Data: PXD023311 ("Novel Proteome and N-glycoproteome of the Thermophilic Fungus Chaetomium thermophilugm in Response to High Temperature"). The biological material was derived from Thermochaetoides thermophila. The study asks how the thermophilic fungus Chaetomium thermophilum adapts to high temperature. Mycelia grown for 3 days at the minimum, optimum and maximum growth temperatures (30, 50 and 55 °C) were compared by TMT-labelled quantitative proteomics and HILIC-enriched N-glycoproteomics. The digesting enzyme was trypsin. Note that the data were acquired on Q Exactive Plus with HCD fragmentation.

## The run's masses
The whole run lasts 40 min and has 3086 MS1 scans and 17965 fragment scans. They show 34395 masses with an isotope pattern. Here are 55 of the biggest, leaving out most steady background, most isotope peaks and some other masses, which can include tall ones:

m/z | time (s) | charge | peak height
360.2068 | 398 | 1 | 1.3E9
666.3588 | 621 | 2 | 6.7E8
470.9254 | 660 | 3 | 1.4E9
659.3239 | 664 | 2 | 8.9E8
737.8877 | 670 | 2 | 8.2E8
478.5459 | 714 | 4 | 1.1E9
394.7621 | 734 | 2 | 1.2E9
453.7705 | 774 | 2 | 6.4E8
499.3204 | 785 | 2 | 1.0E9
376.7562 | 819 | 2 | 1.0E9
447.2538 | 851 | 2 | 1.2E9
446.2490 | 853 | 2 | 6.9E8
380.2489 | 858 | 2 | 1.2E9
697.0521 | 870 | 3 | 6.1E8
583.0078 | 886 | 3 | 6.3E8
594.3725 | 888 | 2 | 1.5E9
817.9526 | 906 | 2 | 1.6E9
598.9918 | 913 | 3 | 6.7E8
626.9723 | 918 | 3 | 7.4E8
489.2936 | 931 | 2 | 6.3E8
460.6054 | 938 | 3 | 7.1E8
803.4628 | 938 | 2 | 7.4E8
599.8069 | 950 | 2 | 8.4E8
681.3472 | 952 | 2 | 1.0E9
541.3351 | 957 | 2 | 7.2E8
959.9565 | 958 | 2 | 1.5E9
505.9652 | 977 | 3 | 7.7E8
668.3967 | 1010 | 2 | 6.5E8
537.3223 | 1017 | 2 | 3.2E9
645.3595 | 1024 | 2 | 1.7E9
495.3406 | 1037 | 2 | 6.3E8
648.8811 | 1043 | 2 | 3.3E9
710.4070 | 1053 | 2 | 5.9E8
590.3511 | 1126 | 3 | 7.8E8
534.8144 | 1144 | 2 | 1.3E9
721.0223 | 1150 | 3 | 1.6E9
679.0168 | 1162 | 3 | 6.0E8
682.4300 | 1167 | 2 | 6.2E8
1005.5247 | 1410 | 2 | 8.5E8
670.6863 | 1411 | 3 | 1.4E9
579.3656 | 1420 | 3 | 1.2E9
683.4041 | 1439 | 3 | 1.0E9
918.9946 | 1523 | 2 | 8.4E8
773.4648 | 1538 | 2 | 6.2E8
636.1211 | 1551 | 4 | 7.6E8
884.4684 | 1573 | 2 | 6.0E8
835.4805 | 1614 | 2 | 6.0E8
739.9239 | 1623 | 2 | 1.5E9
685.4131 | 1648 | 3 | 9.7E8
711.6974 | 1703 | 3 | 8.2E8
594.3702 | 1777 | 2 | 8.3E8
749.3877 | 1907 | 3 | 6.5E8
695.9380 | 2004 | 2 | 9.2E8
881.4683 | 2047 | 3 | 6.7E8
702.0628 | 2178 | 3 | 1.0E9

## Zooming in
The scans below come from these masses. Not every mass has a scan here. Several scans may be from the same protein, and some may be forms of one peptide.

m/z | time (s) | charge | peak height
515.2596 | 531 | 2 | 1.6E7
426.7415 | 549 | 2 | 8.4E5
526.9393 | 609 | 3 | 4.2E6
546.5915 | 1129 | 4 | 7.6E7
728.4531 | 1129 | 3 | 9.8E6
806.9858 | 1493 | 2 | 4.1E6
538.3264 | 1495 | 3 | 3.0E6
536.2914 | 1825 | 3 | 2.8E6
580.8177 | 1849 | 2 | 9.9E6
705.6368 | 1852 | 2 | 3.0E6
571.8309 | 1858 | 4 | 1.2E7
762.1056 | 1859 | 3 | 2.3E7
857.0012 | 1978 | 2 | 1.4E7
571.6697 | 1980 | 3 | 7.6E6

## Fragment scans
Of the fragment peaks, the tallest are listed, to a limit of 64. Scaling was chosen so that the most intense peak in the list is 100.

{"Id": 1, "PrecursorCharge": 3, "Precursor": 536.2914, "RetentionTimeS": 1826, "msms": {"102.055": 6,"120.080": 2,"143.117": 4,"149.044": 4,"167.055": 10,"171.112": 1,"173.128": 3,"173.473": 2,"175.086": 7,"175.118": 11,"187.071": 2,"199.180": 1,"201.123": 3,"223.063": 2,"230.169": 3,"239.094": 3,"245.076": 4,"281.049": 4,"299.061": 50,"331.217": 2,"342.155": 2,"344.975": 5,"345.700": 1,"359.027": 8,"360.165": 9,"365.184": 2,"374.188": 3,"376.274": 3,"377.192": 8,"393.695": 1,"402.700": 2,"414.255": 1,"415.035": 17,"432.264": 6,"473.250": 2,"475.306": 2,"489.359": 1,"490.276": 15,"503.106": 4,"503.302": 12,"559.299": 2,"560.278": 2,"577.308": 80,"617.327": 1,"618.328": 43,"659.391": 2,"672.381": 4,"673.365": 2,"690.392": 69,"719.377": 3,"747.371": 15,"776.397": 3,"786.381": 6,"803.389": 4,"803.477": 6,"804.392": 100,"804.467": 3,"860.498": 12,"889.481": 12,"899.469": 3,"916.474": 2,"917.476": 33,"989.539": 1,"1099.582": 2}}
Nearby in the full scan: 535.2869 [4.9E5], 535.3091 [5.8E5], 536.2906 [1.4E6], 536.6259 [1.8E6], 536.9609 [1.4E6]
Fragment ions: no ion series assigned
Assignment: no reliable match

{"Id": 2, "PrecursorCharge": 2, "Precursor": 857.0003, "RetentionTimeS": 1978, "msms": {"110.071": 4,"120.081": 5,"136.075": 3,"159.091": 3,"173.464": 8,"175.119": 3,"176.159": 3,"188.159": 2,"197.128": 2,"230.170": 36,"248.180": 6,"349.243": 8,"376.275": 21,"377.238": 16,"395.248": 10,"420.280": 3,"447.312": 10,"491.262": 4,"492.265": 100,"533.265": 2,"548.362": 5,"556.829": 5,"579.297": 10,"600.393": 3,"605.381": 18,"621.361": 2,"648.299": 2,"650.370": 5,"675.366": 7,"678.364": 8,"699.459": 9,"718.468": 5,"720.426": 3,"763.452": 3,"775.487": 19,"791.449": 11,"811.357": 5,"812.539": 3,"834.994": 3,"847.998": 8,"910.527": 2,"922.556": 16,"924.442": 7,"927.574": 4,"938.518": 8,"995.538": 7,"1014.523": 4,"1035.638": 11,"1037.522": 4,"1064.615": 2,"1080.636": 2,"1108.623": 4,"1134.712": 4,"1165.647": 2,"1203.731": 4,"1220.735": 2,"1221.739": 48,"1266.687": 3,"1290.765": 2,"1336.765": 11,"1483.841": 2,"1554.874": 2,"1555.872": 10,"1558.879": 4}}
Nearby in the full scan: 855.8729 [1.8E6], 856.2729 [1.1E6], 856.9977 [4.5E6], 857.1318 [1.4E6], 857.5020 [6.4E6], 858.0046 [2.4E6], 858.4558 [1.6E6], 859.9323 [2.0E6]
Fragment ions:
- 376.275: y1
- 447.312: y2
- 548.362: y3
- 605.381: y4
- 718.468: y5
- 775.487: y6
- 922.556: y7
- 1035.638: y8
- 1134.712: y9
- 1221.739: y10
- 1336.765: y11
- 377.238: b1
- 492.265: b2
- 579.297: b3
- 678.364: b4
- 791.449: b5
- 938.518: b6
- 995.538: b7
- 1108.623: b8
- 1165.647: b9
- 1266.687: b10
- 1203.731: y10-H2O
- 349.243: a1
- 650.370: a4
- 763.452: a5
- 910.527: a6
- 847.998: prec-H2O^2+
- 120.081: imm F
- 230.170: tag ion
Assignment: [TMT6plex]-FN[Deamidated]SVLFGLGTAK[TMT6plex] [firm]
From: Glutathione S-transferase-like protein (CTHT_0011210, G0S0T9, Chaetomium thermophilum)

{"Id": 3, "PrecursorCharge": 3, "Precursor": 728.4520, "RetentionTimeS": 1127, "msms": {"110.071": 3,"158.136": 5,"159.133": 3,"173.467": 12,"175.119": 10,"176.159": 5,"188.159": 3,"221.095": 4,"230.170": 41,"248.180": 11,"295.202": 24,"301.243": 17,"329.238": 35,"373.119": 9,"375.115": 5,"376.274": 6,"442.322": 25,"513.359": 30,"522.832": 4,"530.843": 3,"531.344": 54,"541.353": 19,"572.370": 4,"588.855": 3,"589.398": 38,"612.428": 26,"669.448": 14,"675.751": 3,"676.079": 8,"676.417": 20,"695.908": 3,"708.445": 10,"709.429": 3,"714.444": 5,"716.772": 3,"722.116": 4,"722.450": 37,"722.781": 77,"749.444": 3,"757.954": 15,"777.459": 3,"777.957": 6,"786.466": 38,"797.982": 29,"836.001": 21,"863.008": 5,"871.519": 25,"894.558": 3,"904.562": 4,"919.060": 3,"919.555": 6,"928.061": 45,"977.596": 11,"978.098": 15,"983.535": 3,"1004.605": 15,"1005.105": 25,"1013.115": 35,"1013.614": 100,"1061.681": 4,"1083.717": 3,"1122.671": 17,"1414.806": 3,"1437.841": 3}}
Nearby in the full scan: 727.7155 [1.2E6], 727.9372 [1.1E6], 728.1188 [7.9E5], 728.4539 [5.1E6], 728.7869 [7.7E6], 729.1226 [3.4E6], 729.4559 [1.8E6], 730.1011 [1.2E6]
Fragment ions:
- 175.119: y1
- 589.398: y3
- 295.202: y3^2+
- 1061.681: y5
- 531.344: y5^2+
- 588.855: y6^2+
- 709.429: y9^2+
- 757.954: y10^2+
- 786.466: y11^2+
- 836.001: y12^2+
- 871.519: y13^2+
- 928.061: y14^2+
- 329.238: b1
- 442.322: b2
- 513.359: b3
- 612.428: b4
- 669.448: b5
- 894.558: b8
- 1122.671: b10
- 797.982: b12^2+
- 572.370: y3-NH3
- 522.832: y5-NH3^2+
- 749.444: y10-NH3^2+
- 777.459: y11-H2O^2+
- 777.957: y11-NH3^2+
- 863.008: y13-NH3^2+
- 919.060: y14-H2O^2+
- 919.555: y14-NH3^2+
- 301.243: a1
- 722.450: prec-H2O^3+
- 722.781: prec-NH3^3+
- 230.170: tag ion
Assignment: [TMT6plex]-VLAVGPGALDK[TMT6plex]DGK[TMT6plex]R [firm]
From: Putative mitochondrial 10 kDa heat shock protein (CTHT_0031390, G0S4L1, Chaetomium thermophilum)

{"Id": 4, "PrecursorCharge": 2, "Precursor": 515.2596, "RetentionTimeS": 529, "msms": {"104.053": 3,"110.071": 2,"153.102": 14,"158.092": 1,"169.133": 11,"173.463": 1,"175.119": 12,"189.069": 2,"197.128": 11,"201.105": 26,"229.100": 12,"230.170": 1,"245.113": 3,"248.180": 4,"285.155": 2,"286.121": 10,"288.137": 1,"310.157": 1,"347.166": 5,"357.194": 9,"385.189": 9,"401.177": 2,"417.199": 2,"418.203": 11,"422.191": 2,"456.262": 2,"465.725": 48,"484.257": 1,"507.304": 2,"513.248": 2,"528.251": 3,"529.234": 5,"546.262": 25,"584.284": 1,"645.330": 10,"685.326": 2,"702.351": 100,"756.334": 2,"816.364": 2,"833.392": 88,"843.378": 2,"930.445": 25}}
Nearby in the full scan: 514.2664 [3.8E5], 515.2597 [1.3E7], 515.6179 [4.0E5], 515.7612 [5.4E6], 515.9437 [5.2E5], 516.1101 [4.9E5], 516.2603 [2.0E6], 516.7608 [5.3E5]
Fragment ions:
- 175.119: y1
- 347.166: y3
- 418.203: y4
- 546.262: y5
- 645.330: y6
- 702.351: y7
- 833.392: y8
- 417.199: y8^2+
- 930.445: y9
- 465.725: y9^2+
- 197.128: b2
- 385.189: b4
- 484.257: b5
- 158.092: y1-NH3
- 401.177: y4-NH3
- 528.251: y5-H2O
- 529.234: y5-NH3
- 685.326: y7-NH3
- 816.364: y8-NH3
- 310.157: b3-H2O
- 169.133: a2
- 357.194: a4
- 456.262: a5
- 189.069: MG internal
- 201.105: PM-CO internal
- 229.100: PM internal
- 285.155: GVQ internal
- 286.121: PMG internal
- 288.137: MGV internal
- 513.248: PMGVQ internal
- 584.284: PMGVQA internal
- 104.053: imm M
Assignment: VPMGVQAGDR [firm]
From: Putative mitochondrial 10 kDa heat shock protein (CTHT_0031390, G0S4L1, Chaetomium thermophilum)

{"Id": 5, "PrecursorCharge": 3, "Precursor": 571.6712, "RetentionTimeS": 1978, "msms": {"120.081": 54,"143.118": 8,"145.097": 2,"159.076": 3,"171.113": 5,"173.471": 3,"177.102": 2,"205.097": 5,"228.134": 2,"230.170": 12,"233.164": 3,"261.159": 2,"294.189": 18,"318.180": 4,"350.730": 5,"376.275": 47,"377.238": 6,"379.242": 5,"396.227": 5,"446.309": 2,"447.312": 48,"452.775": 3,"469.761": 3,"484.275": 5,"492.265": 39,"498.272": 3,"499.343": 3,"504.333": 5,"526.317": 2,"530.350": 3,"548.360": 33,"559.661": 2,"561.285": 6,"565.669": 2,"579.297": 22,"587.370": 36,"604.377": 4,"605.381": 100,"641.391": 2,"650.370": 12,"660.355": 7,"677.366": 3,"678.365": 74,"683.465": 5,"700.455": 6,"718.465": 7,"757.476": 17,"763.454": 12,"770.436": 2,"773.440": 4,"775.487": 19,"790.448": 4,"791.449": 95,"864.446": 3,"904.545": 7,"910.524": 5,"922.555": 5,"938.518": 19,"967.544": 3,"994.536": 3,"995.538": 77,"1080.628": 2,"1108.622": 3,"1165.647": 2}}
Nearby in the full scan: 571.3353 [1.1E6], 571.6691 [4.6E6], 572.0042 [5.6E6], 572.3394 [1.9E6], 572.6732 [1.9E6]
The same neutral mass as scan 2, in a different charge state and at about the same time. The peaks in common include that scan's b9, y1, y2, y3, y4, y5, y6 and y7.
Fragment ions:
- 376.275: y1
- 447.312: y2
- 548.360: y3
- 605.381: y4
- 718.465: y5
- 775.487: y6
- 922.555: y7
- 377.238: b1
- 492.265: b2
- 579.297: b3
- 678.365: b4
- 791.449: b5
- 938.518: b6
- 995.538: b7
- 1108.622: b8
- 1165.647: b9
- 530.350: y3-H2O
- 587.370: y4-H2O
- 294.189: y4-H2O^2+
- 700.455: y5-H2O
- 350.730: y5-H2O^2+
- 757.476: y6-H2O
- 379.242: y6-H2O^2+
- 904.545: y7-H2O
- 452.775: y7-H2O^2+
- 561.285: b3-H2O
- 660.355: b4-H2O
- 773.440: b5-H2O
- 650.370: a4
- 763.454: a5
- 910.524: a6
- 967.544: a7
- 1080.628: a8
- 565.669: prec-H2O^3+
- 143.118: GL-CO internal
- 159.076: GT internal
- 171.113: GL internal
- 177.102: FG-CO internal
- 205.097: FG internal
- 228.134: GLG internal
- 233.164: LF-CO internal
- 261.159: LF internal
- 318.180: LFG internal
- 120.081: imm F
- 230.170: tag ion
Assignment: [TMT6plex]-FN[Deamidated]SVLFGLGTAK[TMT6plex] [firm]
From: Glutathione S-transferase-like protein (CTHT_0011210, G0S0T9, Chaetomium thermophilum)

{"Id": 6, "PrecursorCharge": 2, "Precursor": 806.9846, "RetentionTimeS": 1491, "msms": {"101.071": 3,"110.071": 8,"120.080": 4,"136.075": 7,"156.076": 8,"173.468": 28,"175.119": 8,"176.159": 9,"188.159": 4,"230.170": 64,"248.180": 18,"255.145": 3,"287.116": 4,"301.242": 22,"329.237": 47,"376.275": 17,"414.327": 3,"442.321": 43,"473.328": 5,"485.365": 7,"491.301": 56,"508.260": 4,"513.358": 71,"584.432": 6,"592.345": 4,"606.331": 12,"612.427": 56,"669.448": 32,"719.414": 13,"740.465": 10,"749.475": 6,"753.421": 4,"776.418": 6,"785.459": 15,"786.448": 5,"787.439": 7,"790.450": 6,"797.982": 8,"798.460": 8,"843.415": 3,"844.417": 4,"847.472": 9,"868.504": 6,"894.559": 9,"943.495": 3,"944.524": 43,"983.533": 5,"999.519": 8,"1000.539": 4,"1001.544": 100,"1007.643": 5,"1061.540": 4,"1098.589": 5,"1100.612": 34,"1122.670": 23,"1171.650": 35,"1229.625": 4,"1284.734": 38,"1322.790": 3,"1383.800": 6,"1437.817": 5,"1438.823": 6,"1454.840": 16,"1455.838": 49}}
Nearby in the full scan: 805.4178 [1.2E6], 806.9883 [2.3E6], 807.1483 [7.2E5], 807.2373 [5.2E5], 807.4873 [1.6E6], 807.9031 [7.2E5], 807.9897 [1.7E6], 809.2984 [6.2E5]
Compared with scan 3, this peptide measures about 570.38 Da lighter. The peaks in common include scan 3's b1, b2, b3, b4, b5, b8 and b10. Shifted by that mass: scan 3's y5 to 491.301 (y2 here).
Fragment ions:
- 491.301: y2
- 606.331: y3
- 719.414: y4
- 790.450: y5
- 847.472: y6
- 944.524: y7
- 1001.544: y8
- 1100.612: y9
- 1171.650: y10
- 1284.734: y11
- 329.237: b1
- 442.321: b2
- 513.358: b3
- 612.427: b4
- 669.448: b5
- 894.559: b8
- 1007.643: b9
- 1122.670: b10
- 740.465: b11^2+
- 983.533: y8-H2O
- 301.242: a1
- 414.327: a2
- 485.365: a3
- 584.432: a4
- 797.982: prec-H2O^2+
- 230.170: tag ion
Assignment: [TMT6plex]-VLAVGPGALDK[TMT6plex]D [firm]
From: Putative mitochondrial 10 kDa heat shock protein (CTHT_0031390, G0S4L1, Chaetomium thermophilum)

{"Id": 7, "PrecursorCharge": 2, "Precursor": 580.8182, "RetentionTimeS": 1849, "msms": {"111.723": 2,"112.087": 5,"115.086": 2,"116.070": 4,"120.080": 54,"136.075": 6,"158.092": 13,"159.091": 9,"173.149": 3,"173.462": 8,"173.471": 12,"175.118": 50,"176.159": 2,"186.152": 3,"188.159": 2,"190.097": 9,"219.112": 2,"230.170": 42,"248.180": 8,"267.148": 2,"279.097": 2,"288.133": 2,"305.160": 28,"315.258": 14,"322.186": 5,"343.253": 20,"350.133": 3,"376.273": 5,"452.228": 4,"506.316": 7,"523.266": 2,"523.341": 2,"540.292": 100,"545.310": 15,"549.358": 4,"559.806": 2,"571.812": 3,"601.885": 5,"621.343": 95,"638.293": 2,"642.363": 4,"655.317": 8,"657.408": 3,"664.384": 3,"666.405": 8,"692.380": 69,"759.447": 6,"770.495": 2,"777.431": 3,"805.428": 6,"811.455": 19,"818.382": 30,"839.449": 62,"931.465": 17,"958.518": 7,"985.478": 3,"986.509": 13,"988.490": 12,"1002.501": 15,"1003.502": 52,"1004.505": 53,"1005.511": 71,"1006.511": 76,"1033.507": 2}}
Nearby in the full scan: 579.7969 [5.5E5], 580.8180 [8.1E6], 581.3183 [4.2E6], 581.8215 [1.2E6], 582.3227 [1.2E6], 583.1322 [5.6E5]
Fragment ions:
- 175.118: y1
- 322.186: y2
- 540.292: y4
- 655.317: y5
- 818.382: y6
- 343.253: b1
- 506.316: b2
- 621.343: b3
- 692.380: b4
- 839.449: b5
- 986.509: b6
- 158.092: y1-NH3
- 305.160: y2-NH3
- 452.228: y3-NH3
- 523.266: y4-NH3
- 638.293: y5-NH3
- 315.258: a1
- 664.384: a4
- 811.455: a5
- 958.518: a6
- 571.812: prec-H2O^2+
- 219.112: AF internal
- 279.097: YD internal
- 350.133: YDA internal
- 112.087: imm R-NH3
- 120.080: imm F
- 136.075: imm Y
- 230.170: tag ion
Assignment: [TMT6plex]-LYDAFFR [firm]
From: PSP proline-rich domain-containing protein (CTHT_0006280, G0RYD3, Chaetomium thermophilum)

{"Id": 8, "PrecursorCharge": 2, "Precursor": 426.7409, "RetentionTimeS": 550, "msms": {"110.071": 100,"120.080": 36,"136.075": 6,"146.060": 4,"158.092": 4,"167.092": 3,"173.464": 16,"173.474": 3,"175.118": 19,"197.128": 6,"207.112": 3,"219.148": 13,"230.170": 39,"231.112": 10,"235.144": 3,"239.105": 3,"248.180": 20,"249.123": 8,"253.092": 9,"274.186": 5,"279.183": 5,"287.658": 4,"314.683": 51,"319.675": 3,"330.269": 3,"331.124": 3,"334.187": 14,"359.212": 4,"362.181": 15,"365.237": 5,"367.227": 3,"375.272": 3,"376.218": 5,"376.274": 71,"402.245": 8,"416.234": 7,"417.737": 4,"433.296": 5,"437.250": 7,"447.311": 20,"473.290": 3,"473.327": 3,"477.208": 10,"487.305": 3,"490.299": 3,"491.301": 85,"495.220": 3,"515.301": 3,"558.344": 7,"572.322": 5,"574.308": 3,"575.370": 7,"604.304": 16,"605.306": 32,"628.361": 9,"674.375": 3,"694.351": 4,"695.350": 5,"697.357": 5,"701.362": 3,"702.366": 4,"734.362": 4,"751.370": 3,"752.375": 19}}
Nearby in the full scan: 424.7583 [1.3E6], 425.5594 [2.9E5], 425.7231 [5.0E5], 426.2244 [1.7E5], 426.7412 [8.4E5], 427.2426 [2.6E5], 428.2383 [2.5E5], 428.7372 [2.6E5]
Fragment ions: no ion series assigned
Assignment: no confident match

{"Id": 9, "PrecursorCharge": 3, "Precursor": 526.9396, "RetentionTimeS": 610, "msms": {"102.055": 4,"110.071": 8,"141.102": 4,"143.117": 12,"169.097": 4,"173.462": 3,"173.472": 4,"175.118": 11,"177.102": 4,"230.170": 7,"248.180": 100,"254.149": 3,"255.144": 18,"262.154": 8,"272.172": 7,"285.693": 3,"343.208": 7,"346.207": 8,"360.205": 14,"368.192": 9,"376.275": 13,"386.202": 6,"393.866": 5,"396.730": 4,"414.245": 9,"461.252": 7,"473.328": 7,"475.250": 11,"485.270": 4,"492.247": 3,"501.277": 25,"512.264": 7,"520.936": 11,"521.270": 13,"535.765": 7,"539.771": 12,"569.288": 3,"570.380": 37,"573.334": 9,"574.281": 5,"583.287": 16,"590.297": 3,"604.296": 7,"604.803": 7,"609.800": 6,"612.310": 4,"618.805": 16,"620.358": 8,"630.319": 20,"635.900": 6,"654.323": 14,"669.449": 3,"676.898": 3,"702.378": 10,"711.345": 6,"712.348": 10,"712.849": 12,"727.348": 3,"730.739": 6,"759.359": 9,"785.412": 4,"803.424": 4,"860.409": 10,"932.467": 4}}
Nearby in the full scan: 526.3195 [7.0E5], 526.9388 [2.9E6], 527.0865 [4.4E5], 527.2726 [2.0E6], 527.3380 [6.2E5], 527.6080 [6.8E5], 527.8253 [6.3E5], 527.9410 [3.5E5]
Fragment ions:
- 175.118: y1
- 272.172: y2
- 343.208: y3
- 414.245: y4
- 501.277: y5
- 630.319: y6
- 759.359: y7
- 860.409: y8
- 360.205: b4^2+
- 475.250: b6^2+
- 539.771: b7^2+
- 583.287: b8^2+
- 618.805: b9^2+
- 654.323: b10^2+
- 255.144: y2-NH3
- 612.310: y6-H2O
- 573.334: b3-NH3
- 702.378: b4-NH3
- 803.424: b5-NH3
- 932.467: b6-NH3
- 574.281: b8-H2O^2+
- 609.800: b9-H2O^2+
- 520.936: prec-H2O^3+
- 141.102: AP-CO internal
- 169.097: AP internal
- 102.055: imm E
- 230.170: tag ion
- 521.270: prec-H2O^3+ M+1
Assignment: [TMT6plex]-RGFETEESAAPR [firm]
From: PSP proline-rich domain-containing protein (CTHT_0006280, G0RYD3, Chaetomium thermophilum)

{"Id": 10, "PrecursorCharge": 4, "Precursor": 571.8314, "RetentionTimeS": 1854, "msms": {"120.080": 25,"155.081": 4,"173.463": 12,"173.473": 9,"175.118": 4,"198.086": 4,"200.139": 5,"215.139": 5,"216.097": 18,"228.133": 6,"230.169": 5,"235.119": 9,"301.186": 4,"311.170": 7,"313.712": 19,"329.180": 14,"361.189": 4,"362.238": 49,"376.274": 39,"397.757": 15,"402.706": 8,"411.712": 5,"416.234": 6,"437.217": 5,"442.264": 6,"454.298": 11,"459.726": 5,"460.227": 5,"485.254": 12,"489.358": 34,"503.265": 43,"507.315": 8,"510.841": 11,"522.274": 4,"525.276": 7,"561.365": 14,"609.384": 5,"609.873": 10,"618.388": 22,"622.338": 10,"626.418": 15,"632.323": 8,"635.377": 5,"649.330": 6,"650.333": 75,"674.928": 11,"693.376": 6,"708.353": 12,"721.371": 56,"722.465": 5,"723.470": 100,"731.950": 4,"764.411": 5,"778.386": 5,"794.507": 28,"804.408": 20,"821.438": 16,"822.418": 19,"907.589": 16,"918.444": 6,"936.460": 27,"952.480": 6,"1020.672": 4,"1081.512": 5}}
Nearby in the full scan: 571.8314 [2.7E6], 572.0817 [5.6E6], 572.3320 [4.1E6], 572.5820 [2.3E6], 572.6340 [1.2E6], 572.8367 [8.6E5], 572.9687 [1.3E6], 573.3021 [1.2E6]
Fragment ions:
- 376.274: y1
- 489.358: y2
- 626.418: y3
- 313.712: y3^2+
- 723.470: y4
- 362.238: y4^2+
- 794.507: y5
- 397.757: y5^2+
- 907.589: y6
- 454.298: y6^2+
- 1020.672: y7
- 510.841: y7^2+
- 561.365: y8^2+
- 618.388: y9^2+
- 674.928: y10^2+
- 731.950: y11^2+
- 416.234: b2
- 503.265: b3
- 650.333: b4
- 721.371: b5
- 822.418: b6
- 936.460: b7
- 609.873: y9-NH3^2+
- 485.254: b3-H2O
- 632.323: b4-H2O
- 804.408: b6-H2O
- 918.444: b7-H2O
- 622.338: a4
- 693.376: a5
- 198.086: TN-H2O internal
- 200.139: NL-CO internal
- 215.139: TL internal
- 216.097: TN internal
- 228.133: NL internal
- 235.119: PH internal
- 311.170: TNL-H2O internal
- 329.180: TNL internal
- 442.264: LNTL internal
- 120.080: imm F
- 230.169: tag ion
Assignment: [TMT6plex]-DASFATNLNTLLAPHIK[TMT6plex] [firm]
From: Twinfilin (CTHT_0021560, G0S3K3, Chaetomium thermophilum)
Another precursor seems to contribute: [TMT6plex]-EYWLMEQMK[TMT6plex], 3+, precursor 572.63. Ions: y2 507.315, b2 522.274, y3 635.377, b3 708.353, y4 764.411, b4 821.438, b5 952.480

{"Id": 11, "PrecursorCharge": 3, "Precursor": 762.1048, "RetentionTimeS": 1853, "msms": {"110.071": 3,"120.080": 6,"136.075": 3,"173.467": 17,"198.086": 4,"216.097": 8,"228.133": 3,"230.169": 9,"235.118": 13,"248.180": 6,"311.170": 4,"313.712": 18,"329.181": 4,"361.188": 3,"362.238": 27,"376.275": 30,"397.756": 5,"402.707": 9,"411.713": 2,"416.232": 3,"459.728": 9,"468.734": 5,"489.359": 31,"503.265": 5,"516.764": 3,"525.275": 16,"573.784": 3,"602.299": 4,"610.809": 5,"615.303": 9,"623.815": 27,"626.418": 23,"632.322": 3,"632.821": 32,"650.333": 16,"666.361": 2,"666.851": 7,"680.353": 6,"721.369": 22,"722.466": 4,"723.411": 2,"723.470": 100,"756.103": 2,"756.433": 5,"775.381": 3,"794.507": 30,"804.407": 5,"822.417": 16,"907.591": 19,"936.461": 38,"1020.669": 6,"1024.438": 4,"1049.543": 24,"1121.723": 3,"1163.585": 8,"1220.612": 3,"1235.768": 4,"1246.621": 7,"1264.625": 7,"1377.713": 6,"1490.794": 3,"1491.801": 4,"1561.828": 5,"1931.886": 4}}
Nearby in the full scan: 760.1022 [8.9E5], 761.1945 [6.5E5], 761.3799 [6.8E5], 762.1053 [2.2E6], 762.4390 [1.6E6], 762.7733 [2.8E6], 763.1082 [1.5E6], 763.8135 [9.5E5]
The same neutral mass as scan 10, at another charge and at about the same time. Shared peaks include scan 10's y3, y3^2+, y4, y4^2+, y5, y5^2+, y6 and y7.
Fragment ions:
- 376.275: y1
- 489.359: y2
- 626.418: y3
- 313.712: y3^2+
- 723.470: y4
- 362.238: y4^2+
- 794.507: y5
- 397.756: y5^2+
- 907.591: y6
- 1020.669: y7
- 1121.723: y8
- 1235.768: y9
- 416.232: b2
- 503.265: b3
- 650.333: b4
- 721.369: b5
- 822.417: b6
- 936.461: b7
- 1049.543: b8
- 1163.585: b9
- 1264.625: b10
- 1377.713: b11
- 1490.794: b12
- 1561.828: b13
- 632.322: b4-H2O
- 804.407: b6-H2O
- 1246.621: b10-H2O
- 756.103: prec-H2O^3+
- 756.433: prec-NH3^3+
- 198.086: TN-H2O internal
- 216.097: TN internal
- 228.133: NL internal
- 235.118: PH internal
- 311.170: TNL-H2O internal
- 329.181: TNL internal
- 110.071: imm H
- 120.080: imm F
- 230.169: tag ion
- 1491.801: b12 M+1
Assignment: [TMT6plex]-DASFATNLNTLLAPHIK[TMT6plex] [firm]
From: Twinfilin (CTHT_0021560, G0S3K3, Chaetomium thermophilum)

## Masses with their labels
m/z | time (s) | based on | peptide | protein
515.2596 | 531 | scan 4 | VPMGVQAGDR | Putative mitochondrial 10 kDa heat shock protein (G0S4L1)
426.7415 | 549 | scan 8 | no label | -
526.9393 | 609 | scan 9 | [TMT6plex]-RGFETEESAAPR | PSP proline-rich domain-containing protein (G0RYD3)
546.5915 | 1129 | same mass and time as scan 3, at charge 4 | [TMT6plex]-VLAVGPGALDK[TMT6plex]DGK[TMT6plex]R | Putative mitochondrial 10 kDa heat shock protein (G0S4L1)
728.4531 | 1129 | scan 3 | [TMT6plex]-VLAVGPGALDK[TMT6plex]DGK[TMT6plex]R | Putative mitochondrial 10 kDa heat shock protein (G0S4L1)
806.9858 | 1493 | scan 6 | [TMT6plex]-VLAVGPGALDK[TMT6plex]D | Putative mitochondrial 10 kDa heat shock protein (G0S4L1)
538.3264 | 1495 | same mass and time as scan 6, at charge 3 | [TMT6plex]-VLAVGPGALDK[TMT6plex]D | Putative mitochondrial 10 kDa heat shock protein (G0S4L1)
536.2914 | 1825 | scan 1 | no label | -
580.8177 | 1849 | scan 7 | [TMT6plex]-LYDAFFR | PSP proline-rich domain-containing protein (G0RYD3)
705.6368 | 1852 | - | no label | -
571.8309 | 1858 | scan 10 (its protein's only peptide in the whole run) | [TMT6plex]-DASFATNLNTLLAPHIK[TMT6plex] | Twinfilin (G0S3K3) (rests on one peptide)
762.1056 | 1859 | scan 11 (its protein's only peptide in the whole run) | [TMT6plex]-DASFATNLNTLLAPHIK[TMT6plex] | Twinfilin (G0S3K3) (rests on one peptide)
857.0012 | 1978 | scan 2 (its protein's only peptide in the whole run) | [TMT6plex]-FN[Deamidated]SVLFGLGTAK[TMT6plex] | Glutathione S-transferase-like protein (G0S0T9) (rests on one peptide)
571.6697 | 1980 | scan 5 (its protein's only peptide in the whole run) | [TMT6plex]-FN[Deamidated]SVLFGLGTAK[TMT6plex] | Glutathione S-transferase-like protein (G0S0T9) (rests on one peptide)

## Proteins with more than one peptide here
- Scans 3, 4 and 6: 3 peptides of Putative mitochondrial 10 kDa heat shock protein (CTHT_0031390, G0S4L1, Chaetomium thermophilum). These scans cover residues 49-73 of its 105 residues.
- Scans 7 and 9: 2 peptides of PSP proline-rich domain-containing protein (CTHT_0006280, G0RYD3, Chaetomium thermophilum). These scans cover residues 250-256 and 458-469 of its 591 residues.